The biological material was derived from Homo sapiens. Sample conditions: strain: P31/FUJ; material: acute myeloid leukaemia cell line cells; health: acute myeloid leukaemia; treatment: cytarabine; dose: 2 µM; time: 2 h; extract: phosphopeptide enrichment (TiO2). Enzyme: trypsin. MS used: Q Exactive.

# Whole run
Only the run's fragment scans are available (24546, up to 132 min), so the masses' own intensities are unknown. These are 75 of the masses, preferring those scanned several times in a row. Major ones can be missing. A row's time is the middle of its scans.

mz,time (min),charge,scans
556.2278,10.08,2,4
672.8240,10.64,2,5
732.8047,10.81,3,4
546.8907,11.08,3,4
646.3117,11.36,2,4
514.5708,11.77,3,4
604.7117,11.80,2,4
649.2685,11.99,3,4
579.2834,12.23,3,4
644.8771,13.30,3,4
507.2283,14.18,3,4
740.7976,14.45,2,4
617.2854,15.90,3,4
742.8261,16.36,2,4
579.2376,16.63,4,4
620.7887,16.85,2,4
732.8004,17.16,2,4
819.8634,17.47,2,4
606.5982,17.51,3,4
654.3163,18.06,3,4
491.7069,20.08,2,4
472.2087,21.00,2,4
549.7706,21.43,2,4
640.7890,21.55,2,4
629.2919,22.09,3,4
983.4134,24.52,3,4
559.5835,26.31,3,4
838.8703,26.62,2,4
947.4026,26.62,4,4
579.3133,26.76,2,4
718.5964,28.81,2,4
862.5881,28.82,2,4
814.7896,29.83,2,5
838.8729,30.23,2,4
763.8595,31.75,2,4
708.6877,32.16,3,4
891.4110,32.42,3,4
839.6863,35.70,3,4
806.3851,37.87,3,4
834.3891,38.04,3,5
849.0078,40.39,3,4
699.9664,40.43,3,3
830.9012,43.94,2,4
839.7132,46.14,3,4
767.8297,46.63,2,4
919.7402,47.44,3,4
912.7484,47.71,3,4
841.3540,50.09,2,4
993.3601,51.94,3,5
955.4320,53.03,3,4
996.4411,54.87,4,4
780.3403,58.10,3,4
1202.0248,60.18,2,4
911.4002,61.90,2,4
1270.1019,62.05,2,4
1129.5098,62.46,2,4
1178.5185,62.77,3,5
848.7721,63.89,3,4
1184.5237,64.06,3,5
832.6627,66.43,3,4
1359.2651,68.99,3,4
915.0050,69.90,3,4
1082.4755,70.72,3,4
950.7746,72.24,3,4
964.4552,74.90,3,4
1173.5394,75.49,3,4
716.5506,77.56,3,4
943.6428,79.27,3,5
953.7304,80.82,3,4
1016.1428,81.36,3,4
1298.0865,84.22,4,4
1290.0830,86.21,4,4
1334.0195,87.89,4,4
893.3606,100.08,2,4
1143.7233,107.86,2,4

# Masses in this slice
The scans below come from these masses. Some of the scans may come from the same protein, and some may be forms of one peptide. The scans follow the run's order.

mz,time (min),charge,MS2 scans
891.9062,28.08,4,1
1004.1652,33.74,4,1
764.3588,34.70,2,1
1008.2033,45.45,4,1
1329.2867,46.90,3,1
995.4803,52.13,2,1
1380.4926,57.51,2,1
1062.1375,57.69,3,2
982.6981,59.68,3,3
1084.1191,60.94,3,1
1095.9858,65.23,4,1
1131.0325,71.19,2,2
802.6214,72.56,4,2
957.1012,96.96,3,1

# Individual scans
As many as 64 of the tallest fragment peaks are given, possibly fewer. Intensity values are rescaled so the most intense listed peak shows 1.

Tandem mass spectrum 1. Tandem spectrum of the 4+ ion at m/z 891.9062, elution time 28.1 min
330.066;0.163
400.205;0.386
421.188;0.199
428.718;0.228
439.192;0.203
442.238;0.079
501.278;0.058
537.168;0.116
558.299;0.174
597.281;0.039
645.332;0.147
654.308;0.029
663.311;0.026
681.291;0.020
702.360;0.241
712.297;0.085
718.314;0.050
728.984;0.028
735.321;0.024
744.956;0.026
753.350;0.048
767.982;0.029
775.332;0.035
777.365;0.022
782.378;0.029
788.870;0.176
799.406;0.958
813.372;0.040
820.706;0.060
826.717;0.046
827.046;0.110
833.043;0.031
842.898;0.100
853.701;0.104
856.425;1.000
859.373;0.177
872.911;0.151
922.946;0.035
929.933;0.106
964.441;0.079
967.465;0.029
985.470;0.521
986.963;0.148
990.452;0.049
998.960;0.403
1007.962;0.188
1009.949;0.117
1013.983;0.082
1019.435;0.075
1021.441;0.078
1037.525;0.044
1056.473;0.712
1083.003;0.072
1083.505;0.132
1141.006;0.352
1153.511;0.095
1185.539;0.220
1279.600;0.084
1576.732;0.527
Sequence: SS(ph)PGQPEAGPEGAQERPSQAAPAVEAEGPGSSQAPR
How sure: 0.75
Other contenders: S(ph)SPGQPEAGPEGAQERPSQAAPAVEAEGPGSSQAPR, 0.10
From: Alpha-taxilin (TXLNA, P40222)
Fragment annotation, taking the likeliest candidate: 400.205 (y8(2+)) | 428.718 (y9(2+)) | 439.192 (b5-H3PO4) | 537.168 (b5) | 558.299 (y5) | 645.332 (y6) | 702.360 (y7) | 782.378 (y8-NH3) | 799.406 (y8) | 856.425 (y9) | 872.911 (b18-H3PO4(2+)) | 967.465 (y10-H2O) | 985.470 (y10) | 1007.962 (b21-H3PO4(2+)) | 1019.435 (b11-H3PO4) | 1021.441 (b20(2+)) | 1056.473 (b22-H3PO4(2+)) | 1141.006 (b23(2+)) | 1185.539 (y12)

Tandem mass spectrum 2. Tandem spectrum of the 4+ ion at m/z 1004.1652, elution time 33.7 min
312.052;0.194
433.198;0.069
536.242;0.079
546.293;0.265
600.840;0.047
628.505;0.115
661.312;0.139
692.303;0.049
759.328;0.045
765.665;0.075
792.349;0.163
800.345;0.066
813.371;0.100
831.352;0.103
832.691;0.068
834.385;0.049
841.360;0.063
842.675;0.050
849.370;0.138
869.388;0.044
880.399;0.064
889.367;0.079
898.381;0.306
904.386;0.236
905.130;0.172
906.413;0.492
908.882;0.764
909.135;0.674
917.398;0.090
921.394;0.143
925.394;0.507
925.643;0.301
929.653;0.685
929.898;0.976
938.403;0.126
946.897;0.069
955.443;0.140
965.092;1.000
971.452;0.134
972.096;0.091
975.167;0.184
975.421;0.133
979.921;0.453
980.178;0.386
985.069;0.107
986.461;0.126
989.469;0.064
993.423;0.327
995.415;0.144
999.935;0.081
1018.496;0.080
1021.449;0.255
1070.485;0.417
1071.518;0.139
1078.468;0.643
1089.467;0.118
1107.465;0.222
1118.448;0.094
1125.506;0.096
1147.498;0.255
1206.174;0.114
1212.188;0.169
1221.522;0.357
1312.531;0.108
Sequence: AET(ph)PSANHSESDSLSQHNDFLSDKDNNSNMDIEER
How sure: 0.40
Other contenders: AETPS(ph)ANHSESDSLSQHNDFLSDKDNNSNMDIEER, 0.20; AETPSANHS(ph)ESDSLSQHNDFLSDKDNNSNMDIEER, 0.15; AETPSANHSES(ph)DSLSQHNDFLSDKDNNSNMDIEER, 0.10
From: YEATS domain-containing protein 2 (YEATS2, Q9ULM3), if the peptide is right
Fragment annotation, taking the likeliest candidate: 433.198 (y3) | 546.293 (y4) | 661.312 (y5) | 792.349 (y6) | 889.367 (y7-NH3) | 906.413 (y7) | 975.421 (y8-H2O) | 993.423 (y8) | 995.415 (b19-H3PO4(2+)) | 1021.449 (y17(2+)) | 1078.468 (y18(2+)) | 1089.467 (y9-H2O) | 1107.465 (y9) | 1118.448 (b30(3+)) | 1125.506 (b21-H3PO4(2+)) | 1221.522 (y10)

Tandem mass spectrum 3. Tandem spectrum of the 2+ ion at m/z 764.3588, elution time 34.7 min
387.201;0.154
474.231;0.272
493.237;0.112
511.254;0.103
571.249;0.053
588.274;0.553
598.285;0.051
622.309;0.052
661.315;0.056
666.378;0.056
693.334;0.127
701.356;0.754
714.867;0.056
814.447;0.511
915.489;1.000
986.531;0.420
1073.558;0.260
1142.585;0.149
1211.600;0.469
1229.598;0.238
Sequence: LSSS(ph)SATLLNSPDR
How sure: 0.60
Other contenders: LSS(ph)SSATLLNSPDR, 0.25; LS(ph)SSSATLLNSPDR, 0.10
From: Ensconsin (MAP7, Q14244)
Fragment annotation, taking the likeliest candidate: 387.201 (y3) | 474.231 (y4) | 571.249 (y5-NH3) | 588.274 (y5) | 701.356 (y6) | 814.447 (y7) | 915.489 (y8) | 986.531 (y9) | 1073.558 (y10) | 1142.585 (y11-H3PO4)

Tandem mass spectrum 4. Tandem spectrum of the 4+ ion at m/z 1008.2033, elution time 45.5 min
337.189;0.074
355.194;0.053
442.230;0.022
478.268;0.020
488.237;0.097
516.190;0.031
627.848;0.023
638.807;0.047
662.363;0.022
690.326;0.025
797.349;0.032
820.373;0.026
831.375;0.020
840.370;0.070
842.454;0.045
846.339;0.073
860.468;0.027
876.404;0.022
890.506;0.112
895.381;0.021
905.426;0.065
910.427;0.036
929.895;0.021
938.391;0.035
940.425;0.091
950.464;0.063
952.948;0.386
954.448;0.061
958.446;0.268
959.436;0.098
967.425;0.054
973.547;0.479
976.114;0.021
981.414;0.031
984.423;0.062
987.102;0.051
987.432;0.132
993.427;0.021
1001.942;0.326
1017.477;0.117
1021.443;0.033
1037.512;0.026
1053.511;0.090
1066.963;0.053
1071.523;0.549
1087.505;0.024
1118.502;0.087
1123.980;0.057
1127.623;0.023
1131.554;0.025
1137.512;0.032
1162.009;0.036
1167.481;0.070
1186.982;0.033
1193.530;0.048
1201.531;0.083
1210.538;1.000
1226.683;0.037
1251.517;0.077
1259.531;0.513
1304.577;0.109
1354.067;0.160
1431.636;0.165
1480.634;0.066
Sequence: T(ph)PPRDLPTIPGVTSPSSDEPPMEASQSHLRNS(ph)PEDK
How sure: 0.75
Other contenders: T(ph)PPRDLPTIPGVTSPSSDEPPMEASQS(ph)HLRNSPEDK, 0.05
From: Eukaryotic translation initiation factor 4E-binding protein 1 (EIF4EBP1, Q13541)
Fragment annotation, taking the likeliest candidate: 442.230 (int PGVTS) | 488.237 (y4) | 662.363 (b6-H3PO4) | 690.326 (y12-H3PO4(2+)) | 840.370 (b7-NH3) | 860.468 (b8-H3PO4) | 940.425 (b8-H2O) | 952.948 (y17-H3PO4(2+)) | 958.446 (b8) | 973.547 (b9-H3PO4) | 987.102 (y27(3+)) | 987.432 (y27(3+) 13C) | 993.427 (y17-NH3(2+)) | 1001.942 (y17(2+)) | 1017.477 (y18-H3PO4(2+)) | 1021.443 (y8-NH3) | 1053.511 (b9-H2O) | 1071.523 (b9) | 1118.502 (y20-H3PO4(2+)) | 1123.980 (y19(2+)) | 1127.623 (b11-H3PO4) | 1162.009 (y21-H3PO4(2+)) | 1167.481 (y20(2+)) | 1210.538 (y22-H3PO4(2+)) | 1226.683 (b12-H3PO4) | 1259.531 (y22(2+)) | 1304.577 (y24-H3PO4(2+)) | 1431.636 (y26(2+))

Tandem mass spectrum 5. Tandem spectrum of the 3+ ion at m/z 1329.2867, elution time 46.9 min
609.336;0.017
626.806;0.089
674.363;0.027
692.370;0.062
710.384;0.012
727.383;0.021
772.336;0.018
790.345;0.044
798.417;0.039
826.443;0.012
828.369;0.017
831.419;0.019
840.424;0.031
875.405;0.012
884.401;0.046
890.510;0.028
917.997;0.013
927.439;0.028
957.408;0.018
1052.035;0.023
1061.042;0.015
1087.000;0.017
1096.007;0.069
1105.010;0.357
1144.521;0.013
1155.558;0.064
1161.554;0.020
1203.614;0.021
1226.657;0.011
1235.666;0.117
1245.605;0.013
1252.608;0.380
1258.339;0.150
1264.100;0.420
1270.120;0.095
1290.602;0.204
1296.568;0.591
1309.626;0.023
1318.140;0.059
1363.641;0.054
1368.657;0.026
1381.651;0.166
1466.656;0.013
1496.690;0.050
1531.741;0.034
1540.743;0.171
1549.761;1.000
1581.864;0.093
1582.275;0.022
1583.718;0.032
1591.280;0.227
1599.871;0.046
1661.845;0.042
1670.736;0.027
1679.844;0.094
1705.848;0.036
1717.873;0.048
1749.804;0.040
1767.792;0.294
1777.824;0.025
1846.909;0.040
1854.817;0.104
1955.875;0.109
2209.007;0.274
Sequence: NS(ph)PVTKT(ph)PPRDLPTIPGVTSPSSDEPPMEASQSHLR
How sure: 0.85
From: Eukaryotic translation initiation factor 4E-binding protein 1 (EIF4EBP1, Q13541)
Fragment annotation: 609.336 (b6-H3PO4) | 626.806 (y11(2+)) | 727.383 (y6) | 790.345 (b7-H3PO4) | 798.417 (y7) | 840.424 (b15-H3PO4(2+)) | 875.405 (y16-H2O(2+)) | 884.401 (y16(2+)) | 1061.042 (b20-H3PO4(2+)) | 1096.007 (y21-H2O(2+)) | 1105.010 (y21(2+)) | 1155.558 (y10) | 1161.554 (y22(2+)) | 1252.608 (y11) | 1363.641 (y12-H2O) | 1368.657 (b12-H3PO4) | 1381.651 (y12) | 1466.656 (b12) | 1496.690 (y13) | 1540.743 (y29-H2O(2+)) | 1549.761 (y29(2+)) | 1583.718 (y14) | 1591.280 (y30-H3PO4(2+)) | 1670.736 (y15) | 1679.844 (b15-H3PO4) | 1705.848 (y32-H3PO4(2+)) | 1767.792 (y16) | 1777.824 (b15) | 1854.817 (y17) | 1955.875 (y18) | 2209.007 (y21)

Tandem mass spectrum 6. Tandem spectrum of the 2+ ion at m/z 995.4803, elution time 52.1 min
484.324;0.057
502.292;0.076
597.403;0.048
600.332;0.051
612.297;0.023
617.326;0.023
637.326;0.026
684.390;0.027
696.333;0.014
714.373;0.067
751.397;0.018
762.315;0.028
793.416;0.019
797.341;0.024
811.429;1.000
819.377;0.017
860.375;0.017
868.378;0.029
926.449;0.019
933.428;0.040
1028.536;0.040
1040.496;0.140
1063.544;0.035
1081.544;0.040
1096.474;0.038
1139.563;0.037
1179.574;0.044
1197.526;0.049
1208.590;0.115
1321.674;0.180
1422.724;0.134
Sequence: VLAGETLS(ph)VNDPPDVLDR
How sure: 0.99
From: Interleukin enhancer-binding factor 3 (ILF3, Q12906)
Fragment annotation: 502.292 (y4) | 617.326 (y5) | 684.390 (b7) | 714.373 (y6) | 793.416 (y7-H2O) | 811.429 (y7) | 926.449 (y8) | 1040.496 (y9) | 1081.544 (b11-H3PO4) | 1139.563 (y10) | 1208.590 (y11-H3PO4) | 1321.674 (y12-H3PO4) | 1422.724 (y13-H3PO4)

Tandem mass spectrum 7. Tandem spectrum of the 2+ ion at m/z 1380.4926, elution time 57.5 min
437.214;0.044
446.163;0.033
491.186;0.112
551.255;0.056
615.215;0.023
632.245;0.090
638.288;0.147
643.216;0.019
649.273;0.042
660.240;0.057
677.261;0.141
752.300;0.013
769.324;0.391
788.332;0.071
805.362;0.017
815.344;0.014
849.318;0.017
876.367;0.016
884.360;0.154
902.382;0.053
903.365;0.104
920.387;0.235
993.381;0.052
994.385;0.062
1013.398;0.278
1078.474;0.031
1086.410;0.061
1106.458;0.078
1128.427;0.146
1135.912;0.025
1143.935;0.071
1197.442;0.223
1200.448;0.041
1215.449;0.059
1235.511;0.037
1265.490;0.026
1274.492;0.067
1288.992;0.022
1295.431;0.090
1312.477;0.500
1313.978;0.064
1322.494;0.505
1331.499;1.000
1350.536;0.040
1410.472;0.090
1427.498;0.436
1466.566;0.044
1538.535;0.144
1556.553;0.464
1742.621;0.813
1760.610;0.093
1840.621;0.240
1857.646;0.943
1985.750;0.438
Sequence: DFNNWKDWEDDS(ph)DEDMSNFDR
How sure: 0.99
From: Prostaglandin E synthase 3 (PTGES3, Q15185)
Fragment annotation: 437.214 (y3) | 491.186 (b4) | 551.255 (y4) | 638.288 (y5) | 649.273 (a5) | 660.240 (b5-NH3) | 677.261 (b5) | 752.300 (y6-NH3) | 769.324 (y6) | 788.332 (b6-NH3) | 805.362 (b6) | 884.360 (y7) | 902.382 (b7-H2O) | 903.365 (b7-NH3) | 920.387 (b7) | 993.381 (y16-H3PO4(2+)) | 1013.398 (y8) | 1078.474 (a8) | 1086.410 (y17-H3PO4(2+)) | 1106.458 (b8) | 1128.427 (y9) | 1197.442 (y10-H3PO4) | 1200.448 (y19-H3PO4(2+)) | 1235.511 (b9) | 1295.431 (y10) | 1312.477 (y11-H3PO4) | 1313.978 (y20-H2O(2+)) | 1331.499 (p-H3PO4(2+)) | 1350.536 (b10) | 1410.472 (y11) | 1427.498 (y12-H3PO4) | 1556.553 (y13-H3PO4) | 1742.621 (y14-H3PO4) | 1840.621 (y14) | 1857.646 (y15-H3PO4) | 1985.750 (y16-H3PO4)

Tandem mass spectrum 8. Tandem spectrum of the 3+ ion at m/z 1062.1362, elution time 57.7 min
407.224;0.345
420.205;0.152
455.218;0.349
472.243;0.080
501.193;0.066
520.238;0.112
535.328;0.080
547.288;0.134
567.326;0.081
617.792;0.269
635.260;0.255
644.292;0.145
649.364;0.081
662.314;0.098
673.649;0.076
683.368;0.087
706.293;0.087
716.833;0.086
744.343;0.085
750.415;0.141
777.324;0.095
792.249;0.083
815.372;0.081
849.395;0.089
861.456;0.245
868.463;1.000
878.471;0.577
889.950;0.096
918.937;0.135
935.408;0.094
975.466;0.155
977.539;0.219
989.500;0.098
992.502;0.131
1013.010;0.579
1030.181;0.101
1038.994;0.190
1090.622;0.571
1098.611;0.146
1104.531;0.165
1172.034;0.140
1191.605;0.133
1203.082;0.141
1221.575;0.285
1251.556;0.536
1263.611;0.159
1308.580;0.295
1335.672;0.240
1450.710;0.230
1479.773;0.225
Sequence: QTLELC(cam)T(ph)FEEGSQMDNMLVQTNKPYK
How sure: 0.80
Other contenders: QTLELC(cam)TFEEGS(ph)QMDNMLVQTNKPYK, 0.10
From: Zinc finger and BTB domain-containing protein 2 (ZBTB2, Q8N680)
Fragment annotation, taking the likeliest candidate: 407.224 (y3) | 455.218 (b4-NH3) | 472.243 (b4) | 535.328 (y4) | 649.364 (y5) | 750.415 (y6) | 861.456 (y7-NH3) | 878.471 (y7) | 918.937 (y16-NH3(2+)) | 975.466 (b8-H3PO4) | 977.539 (y8) | 1090.622 (y9) | 1251.556 (y21-H3PO4(2+)) | 1450.710 (y12)

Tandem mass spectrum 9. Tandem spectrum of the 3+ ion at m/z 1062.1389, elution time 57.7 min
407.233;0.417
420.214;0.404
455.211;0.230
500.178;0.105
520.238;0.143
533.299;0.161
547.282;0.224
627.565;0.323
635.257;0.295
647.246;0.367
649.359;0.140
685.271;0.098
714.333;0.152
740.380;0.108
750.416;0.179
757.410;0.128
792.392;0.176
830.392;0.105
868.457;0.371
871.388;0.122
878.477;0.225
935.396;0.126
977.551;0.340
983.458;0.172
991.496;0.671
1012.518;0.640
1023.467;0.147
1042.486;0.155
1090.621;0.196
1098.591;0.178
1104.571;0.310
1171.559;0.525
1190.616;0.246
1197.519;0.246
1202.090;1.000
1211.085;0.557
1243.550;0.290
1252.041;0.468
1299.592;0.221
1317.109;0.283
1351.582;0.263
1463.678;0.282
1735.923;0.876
Sequence: QTLELC(cam)TFEEGS(ph)QMDNMLVQTNKPYK
How sure: 0.45
Other contenders: QTLELC(cam)T(ph)FEEGSQMDNMLVQTNKPYK, 0.35; QT(ph)LELC(cam)TFEEGSQMDNMLVQTNKPYK, 0.10
From: Zinc finger and BTB domain-containing protein 2 (ZBTB2, Q8N680)
Fragment annotation, taking the likeliest candidate: 407.233 (y3) | 455.211 (b4-NH3) | 649.359 (y5) | 750.416 (y6) | 878.477 (y7) | 977.551 (y8) | 1090.621 (y9) | 1171.559 (y20-H3PO4(2+))

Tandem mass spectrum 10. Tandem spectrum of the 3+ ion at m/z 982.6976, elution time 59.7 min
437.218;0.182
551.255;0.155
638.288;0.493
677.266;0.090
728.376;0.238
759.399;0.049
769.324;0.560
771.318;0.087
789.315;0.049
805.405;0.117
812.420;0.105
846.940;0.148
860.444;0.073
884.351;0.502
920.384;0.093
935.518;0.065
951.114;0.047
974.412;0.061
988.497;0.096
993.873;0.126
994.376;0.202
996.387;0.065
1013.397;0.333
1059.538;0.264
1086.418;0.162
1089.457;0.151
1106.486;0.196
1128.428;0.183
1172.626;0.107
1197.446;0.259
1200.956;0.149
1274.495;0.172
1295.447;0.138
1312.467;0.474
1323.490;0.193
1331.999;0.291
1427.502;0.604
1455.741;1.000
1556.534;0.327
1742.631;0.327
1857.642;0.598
Sequence: unidentified

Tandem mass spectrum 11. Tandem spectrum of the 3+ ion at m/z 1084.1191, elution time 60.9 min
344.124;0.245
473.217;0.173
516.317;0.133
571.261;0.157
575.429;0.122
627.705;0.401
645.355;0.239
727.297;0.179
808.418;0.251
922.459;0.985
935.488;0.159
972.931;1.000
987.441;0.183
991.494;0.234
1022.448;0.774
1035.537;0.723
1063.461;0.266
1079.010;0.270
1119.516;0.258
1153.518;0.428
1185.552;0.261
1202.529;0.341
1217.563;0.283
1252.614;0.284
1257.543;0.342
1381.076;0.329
Sequence: M(ox)TEEEVEMLVAGHEDS(ph)NGC(cam)INYEELVR isolated at M+1
How sure: 0.80
From: Isoform Smooth muscle of Myosin light polypeptide 6 (MYL6, P60660-2), if the peptide is right
Fragment annotation: 516.317 (y4) | 645.355 (y5) | 808.418 (y6) | 922.459 (y7) | 972.931 (y17-H3PO4(2+)) | 1022.448 (y18-H3PO4(2+)) | 1035.537 (y8) | 1079.010 (y19-H3PO4(2+)) | 1252.614 (y10)

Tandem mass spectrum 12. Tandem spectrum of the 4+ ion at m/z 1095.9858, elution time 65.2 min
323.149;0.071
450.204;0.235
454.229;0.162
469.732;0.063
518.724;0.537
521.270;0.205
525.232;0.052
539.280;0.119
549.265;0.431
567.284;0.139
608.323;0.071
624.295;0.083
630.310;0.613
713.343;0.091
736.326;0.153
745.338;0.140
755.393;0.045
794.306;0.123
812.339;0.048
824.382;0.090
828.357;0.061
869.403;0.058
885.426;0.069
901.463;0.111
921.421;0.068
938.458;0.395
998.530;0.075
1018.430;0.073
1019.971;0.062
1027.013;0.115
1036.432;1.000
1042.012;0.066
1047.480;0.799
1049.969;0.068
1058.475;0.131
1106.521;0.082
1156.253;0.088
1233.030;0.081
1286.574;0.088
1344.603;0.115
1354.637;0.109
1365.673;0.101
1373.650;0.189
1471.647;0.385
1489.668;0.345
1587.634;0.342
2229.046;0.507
Sequence: FATSLPHFPGC(cam)AGPTEDELSLPEGPSVPSS(ph)SLPQT(ph)PEQEK
How sure: 0.25
Other contenders: FATSLPHFPGC(cam)AGPTEDELSLPEGPSVPS(ph)SSLPQT(ph)PEQEK, 0.25; FATSLPHFPGC(cam)AGPTEDELSLPEGPSVPSSS(ph)LPQT(ph)PEQEK, 0.10
From: WD repeat-containing protein 62 (WDR62, O43379), if the peptide is right
Fragment annotation, taking the likeliest candidate: 469.732 (y8-H3PO4(2+)) | 518.724 (y8(2+)) | 630.310 (y5) | 713.343 (y6-H3PO4) | 745.338 (y13-H3PO4(2+)) | 794.306 (y13(2+)) | 901.463 (b8) | 938.458 (y8-H3PO4) | 1018.430 (y8-H2O) | 1036.432 (y8) | 1286.574 (b12) | 1489.668 (b29(2+)) | 1587.634 (y13)

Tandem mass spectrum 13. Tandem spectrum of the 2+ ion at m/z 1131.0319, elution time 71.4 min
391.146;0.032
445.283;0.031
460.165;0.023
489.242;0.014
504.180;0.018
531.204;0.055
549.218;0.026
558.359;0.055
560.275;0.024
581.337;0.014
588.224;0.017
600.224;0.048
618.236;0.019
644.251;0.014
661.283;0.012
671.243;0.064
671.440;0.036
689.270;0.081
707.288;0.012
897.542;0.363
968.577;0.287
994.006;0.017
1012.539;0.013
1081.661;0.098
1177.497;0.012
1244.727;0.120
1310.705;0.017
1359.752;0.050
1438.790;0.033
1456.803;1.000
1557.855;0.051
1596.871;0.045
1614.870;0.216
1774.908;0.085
Sequence: AS(ph)TFC(cam)GTPDYIAPEILQGLK
How sure: 0.65
Other contenders: AST(ph)FC(cam)GTPDYIAPEILQGLK, 0.35
From: Protein kinase C delta type (PRKCD, Q05655)
Fragment annotation, taking the likeliest candidate: 549.218 (b5-H3PO4) | 558.359 (y5) | 560.275 (int PDYIA) | 671.440 (y6) | 707.288 (b7-H3PO4) | 897.542 (y8) | 968.577 (y9) | 1081.661 (y10) | 1244.727 (y11) | 1359.752 (y12) | 1438.790 (y13-H2O) | 1456.803 (y13) | 1557.855 (y14) | 1596.871 (y15-H2O) | 1614.870 (y15) | 1774.908 (y16)

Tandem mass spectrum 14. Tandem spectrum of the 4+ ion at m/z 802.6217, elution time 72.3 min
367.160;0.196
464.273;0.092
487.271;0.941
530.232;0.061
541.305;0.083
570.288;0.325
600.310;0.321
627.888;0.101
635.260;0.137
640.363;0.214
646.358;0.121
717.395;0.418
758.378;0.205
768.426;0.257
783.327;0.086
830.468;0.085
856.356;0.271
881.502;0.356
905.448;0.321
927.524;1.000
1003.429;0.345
Sequence: VVLGDGVQLPPGDYSTT(ph)PGGTLFSTT(ph)PGGTR
How sure: 0.20
Other contenders: VVLGDGVQLPPGDYSTT(ph)PGGTLFS(ph)TTPGGTR, 0.05; VVLGDGVQLPPGDYS(ph)TTPGGTLFSTT(ph)PGGTR, 0.05; VVLGDGVQLPPGDYST(ph)TPGGTLFSTT(ph)PGGTR, 0.05
From: Eukaryotic translation initiation factor 4E-binding protein 1 (EIF4EBP1, Q13541), if the peptide is right
Fragment annotation, taking the likeliest candidate: 367.160 (int PPGD) | 487.271 (y5) | 541.305 (b6) | 640.363 (b7) | 758.378 (y8-H3PO4) | 768.426 (b8) | 856.356 (y8) | 881.502 (b9) | 905.448 (y9-H3PO4) | 1003.429 (y9)

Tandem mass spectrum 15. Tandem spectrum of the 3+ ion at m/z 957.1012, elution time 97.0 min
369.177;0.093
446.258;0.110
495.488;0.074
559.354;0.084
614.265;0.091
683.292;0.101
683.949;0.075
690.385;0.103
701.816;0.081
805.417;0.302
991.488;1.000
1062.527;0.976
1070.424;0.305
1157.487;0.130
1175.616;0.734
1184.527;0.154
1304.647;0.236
Sequence: S(ph)LQENEEEEIGNLELAWDMLDLAK
How sure: 0.90
From: Nuclear autoantigenic sperm protein (NASP, P49321)
Fragment annotation: 446.258 (y4) | 559.354 (y5) | 683.292 (b6-H3PO4) | 690.385 (y6) | 805.417 (y7) | 991.488 (y8) | 1062.527 (y9) | 1070.424 (b9-H3PO4) | 1175.616 (y10) | 1304.647 (y11)

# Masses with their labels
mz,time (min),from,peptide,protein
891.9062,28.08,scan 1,SS(ph)PGQPEAGPEGAQERPSQAAPAVEAEGPGSSQAPR (site uncertain),TXLNA
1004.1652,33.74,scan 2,AET(ph)PSANHSESDSLSQHNDFLSDKDNNSNMDIEER (only a guess),"YEATS2, if the peptide is right"
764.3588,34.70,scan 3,LSSS(ph)SATLLNSPDR (site uncertain),MAP7
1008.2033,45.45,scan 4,T(ph)PPRDLPTIPGVTSPSSDEPPMEASQSHLRNS(ph)PEDK (site uncertain),EIF4EBP1
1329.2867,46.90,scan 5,NS(ph)PVTKT(ph)PPRDLPTIPGVTSPSSDEPPMEASQSHLR,EIF4EBP1
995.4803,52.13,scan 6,VLAGETLS(ph)VNDPPDVLDR,ILF3
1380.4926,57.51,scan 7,DFNNWKDWEDDS(ph)DEDMSNFDR,PTGES3
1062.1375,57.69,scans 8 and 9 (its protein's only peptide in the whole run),QTLELC(cam)T(ph)FEEGSQMDNMLVQTNKPYK (site uncertain),ZBTB2 (rests on one peptide)
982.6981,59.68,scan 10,unknown,-
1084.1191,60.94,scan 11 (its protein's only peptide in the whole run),M(ox)TEEEVEMLVAGHEDS(ph)NGC(cam)INYEELVR isolated at M+1 (uncertain),"MYL6, if the peptide is right (rests on one peptide)"
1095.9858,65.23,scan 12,FATSLPHFPGC(cam)AGPTEDELSLPEGPSVPSS(ph)SLPQT(ph)PEQEK (only a guess),"WDR62, if the peptide is right"
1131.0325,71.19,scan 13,AS(ph)TFC(cam)GTPDYIAPEILQGLK (site uncertain),PRKCD
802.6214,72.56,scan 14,VVLGDGVQLPPGDYSTT(ph)PGGTLFSTT(ph)PGGTR (only a guess),"EIF4EBP1, if the peptide is right"
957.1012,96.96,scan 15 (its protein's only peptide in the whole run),S(ph)LQENEEEEIGNLELAWDMLDLAK,NASP (rests on one peptide)

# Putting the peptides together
- Scans 4 and 5: 2 peptides of Eukaryotic translation initiation factor 4E-binding protein 1 (EIF4EBP1, Q13541). These scans cover residues 64-105 of its 118 residues. Scan 14 may belong here too.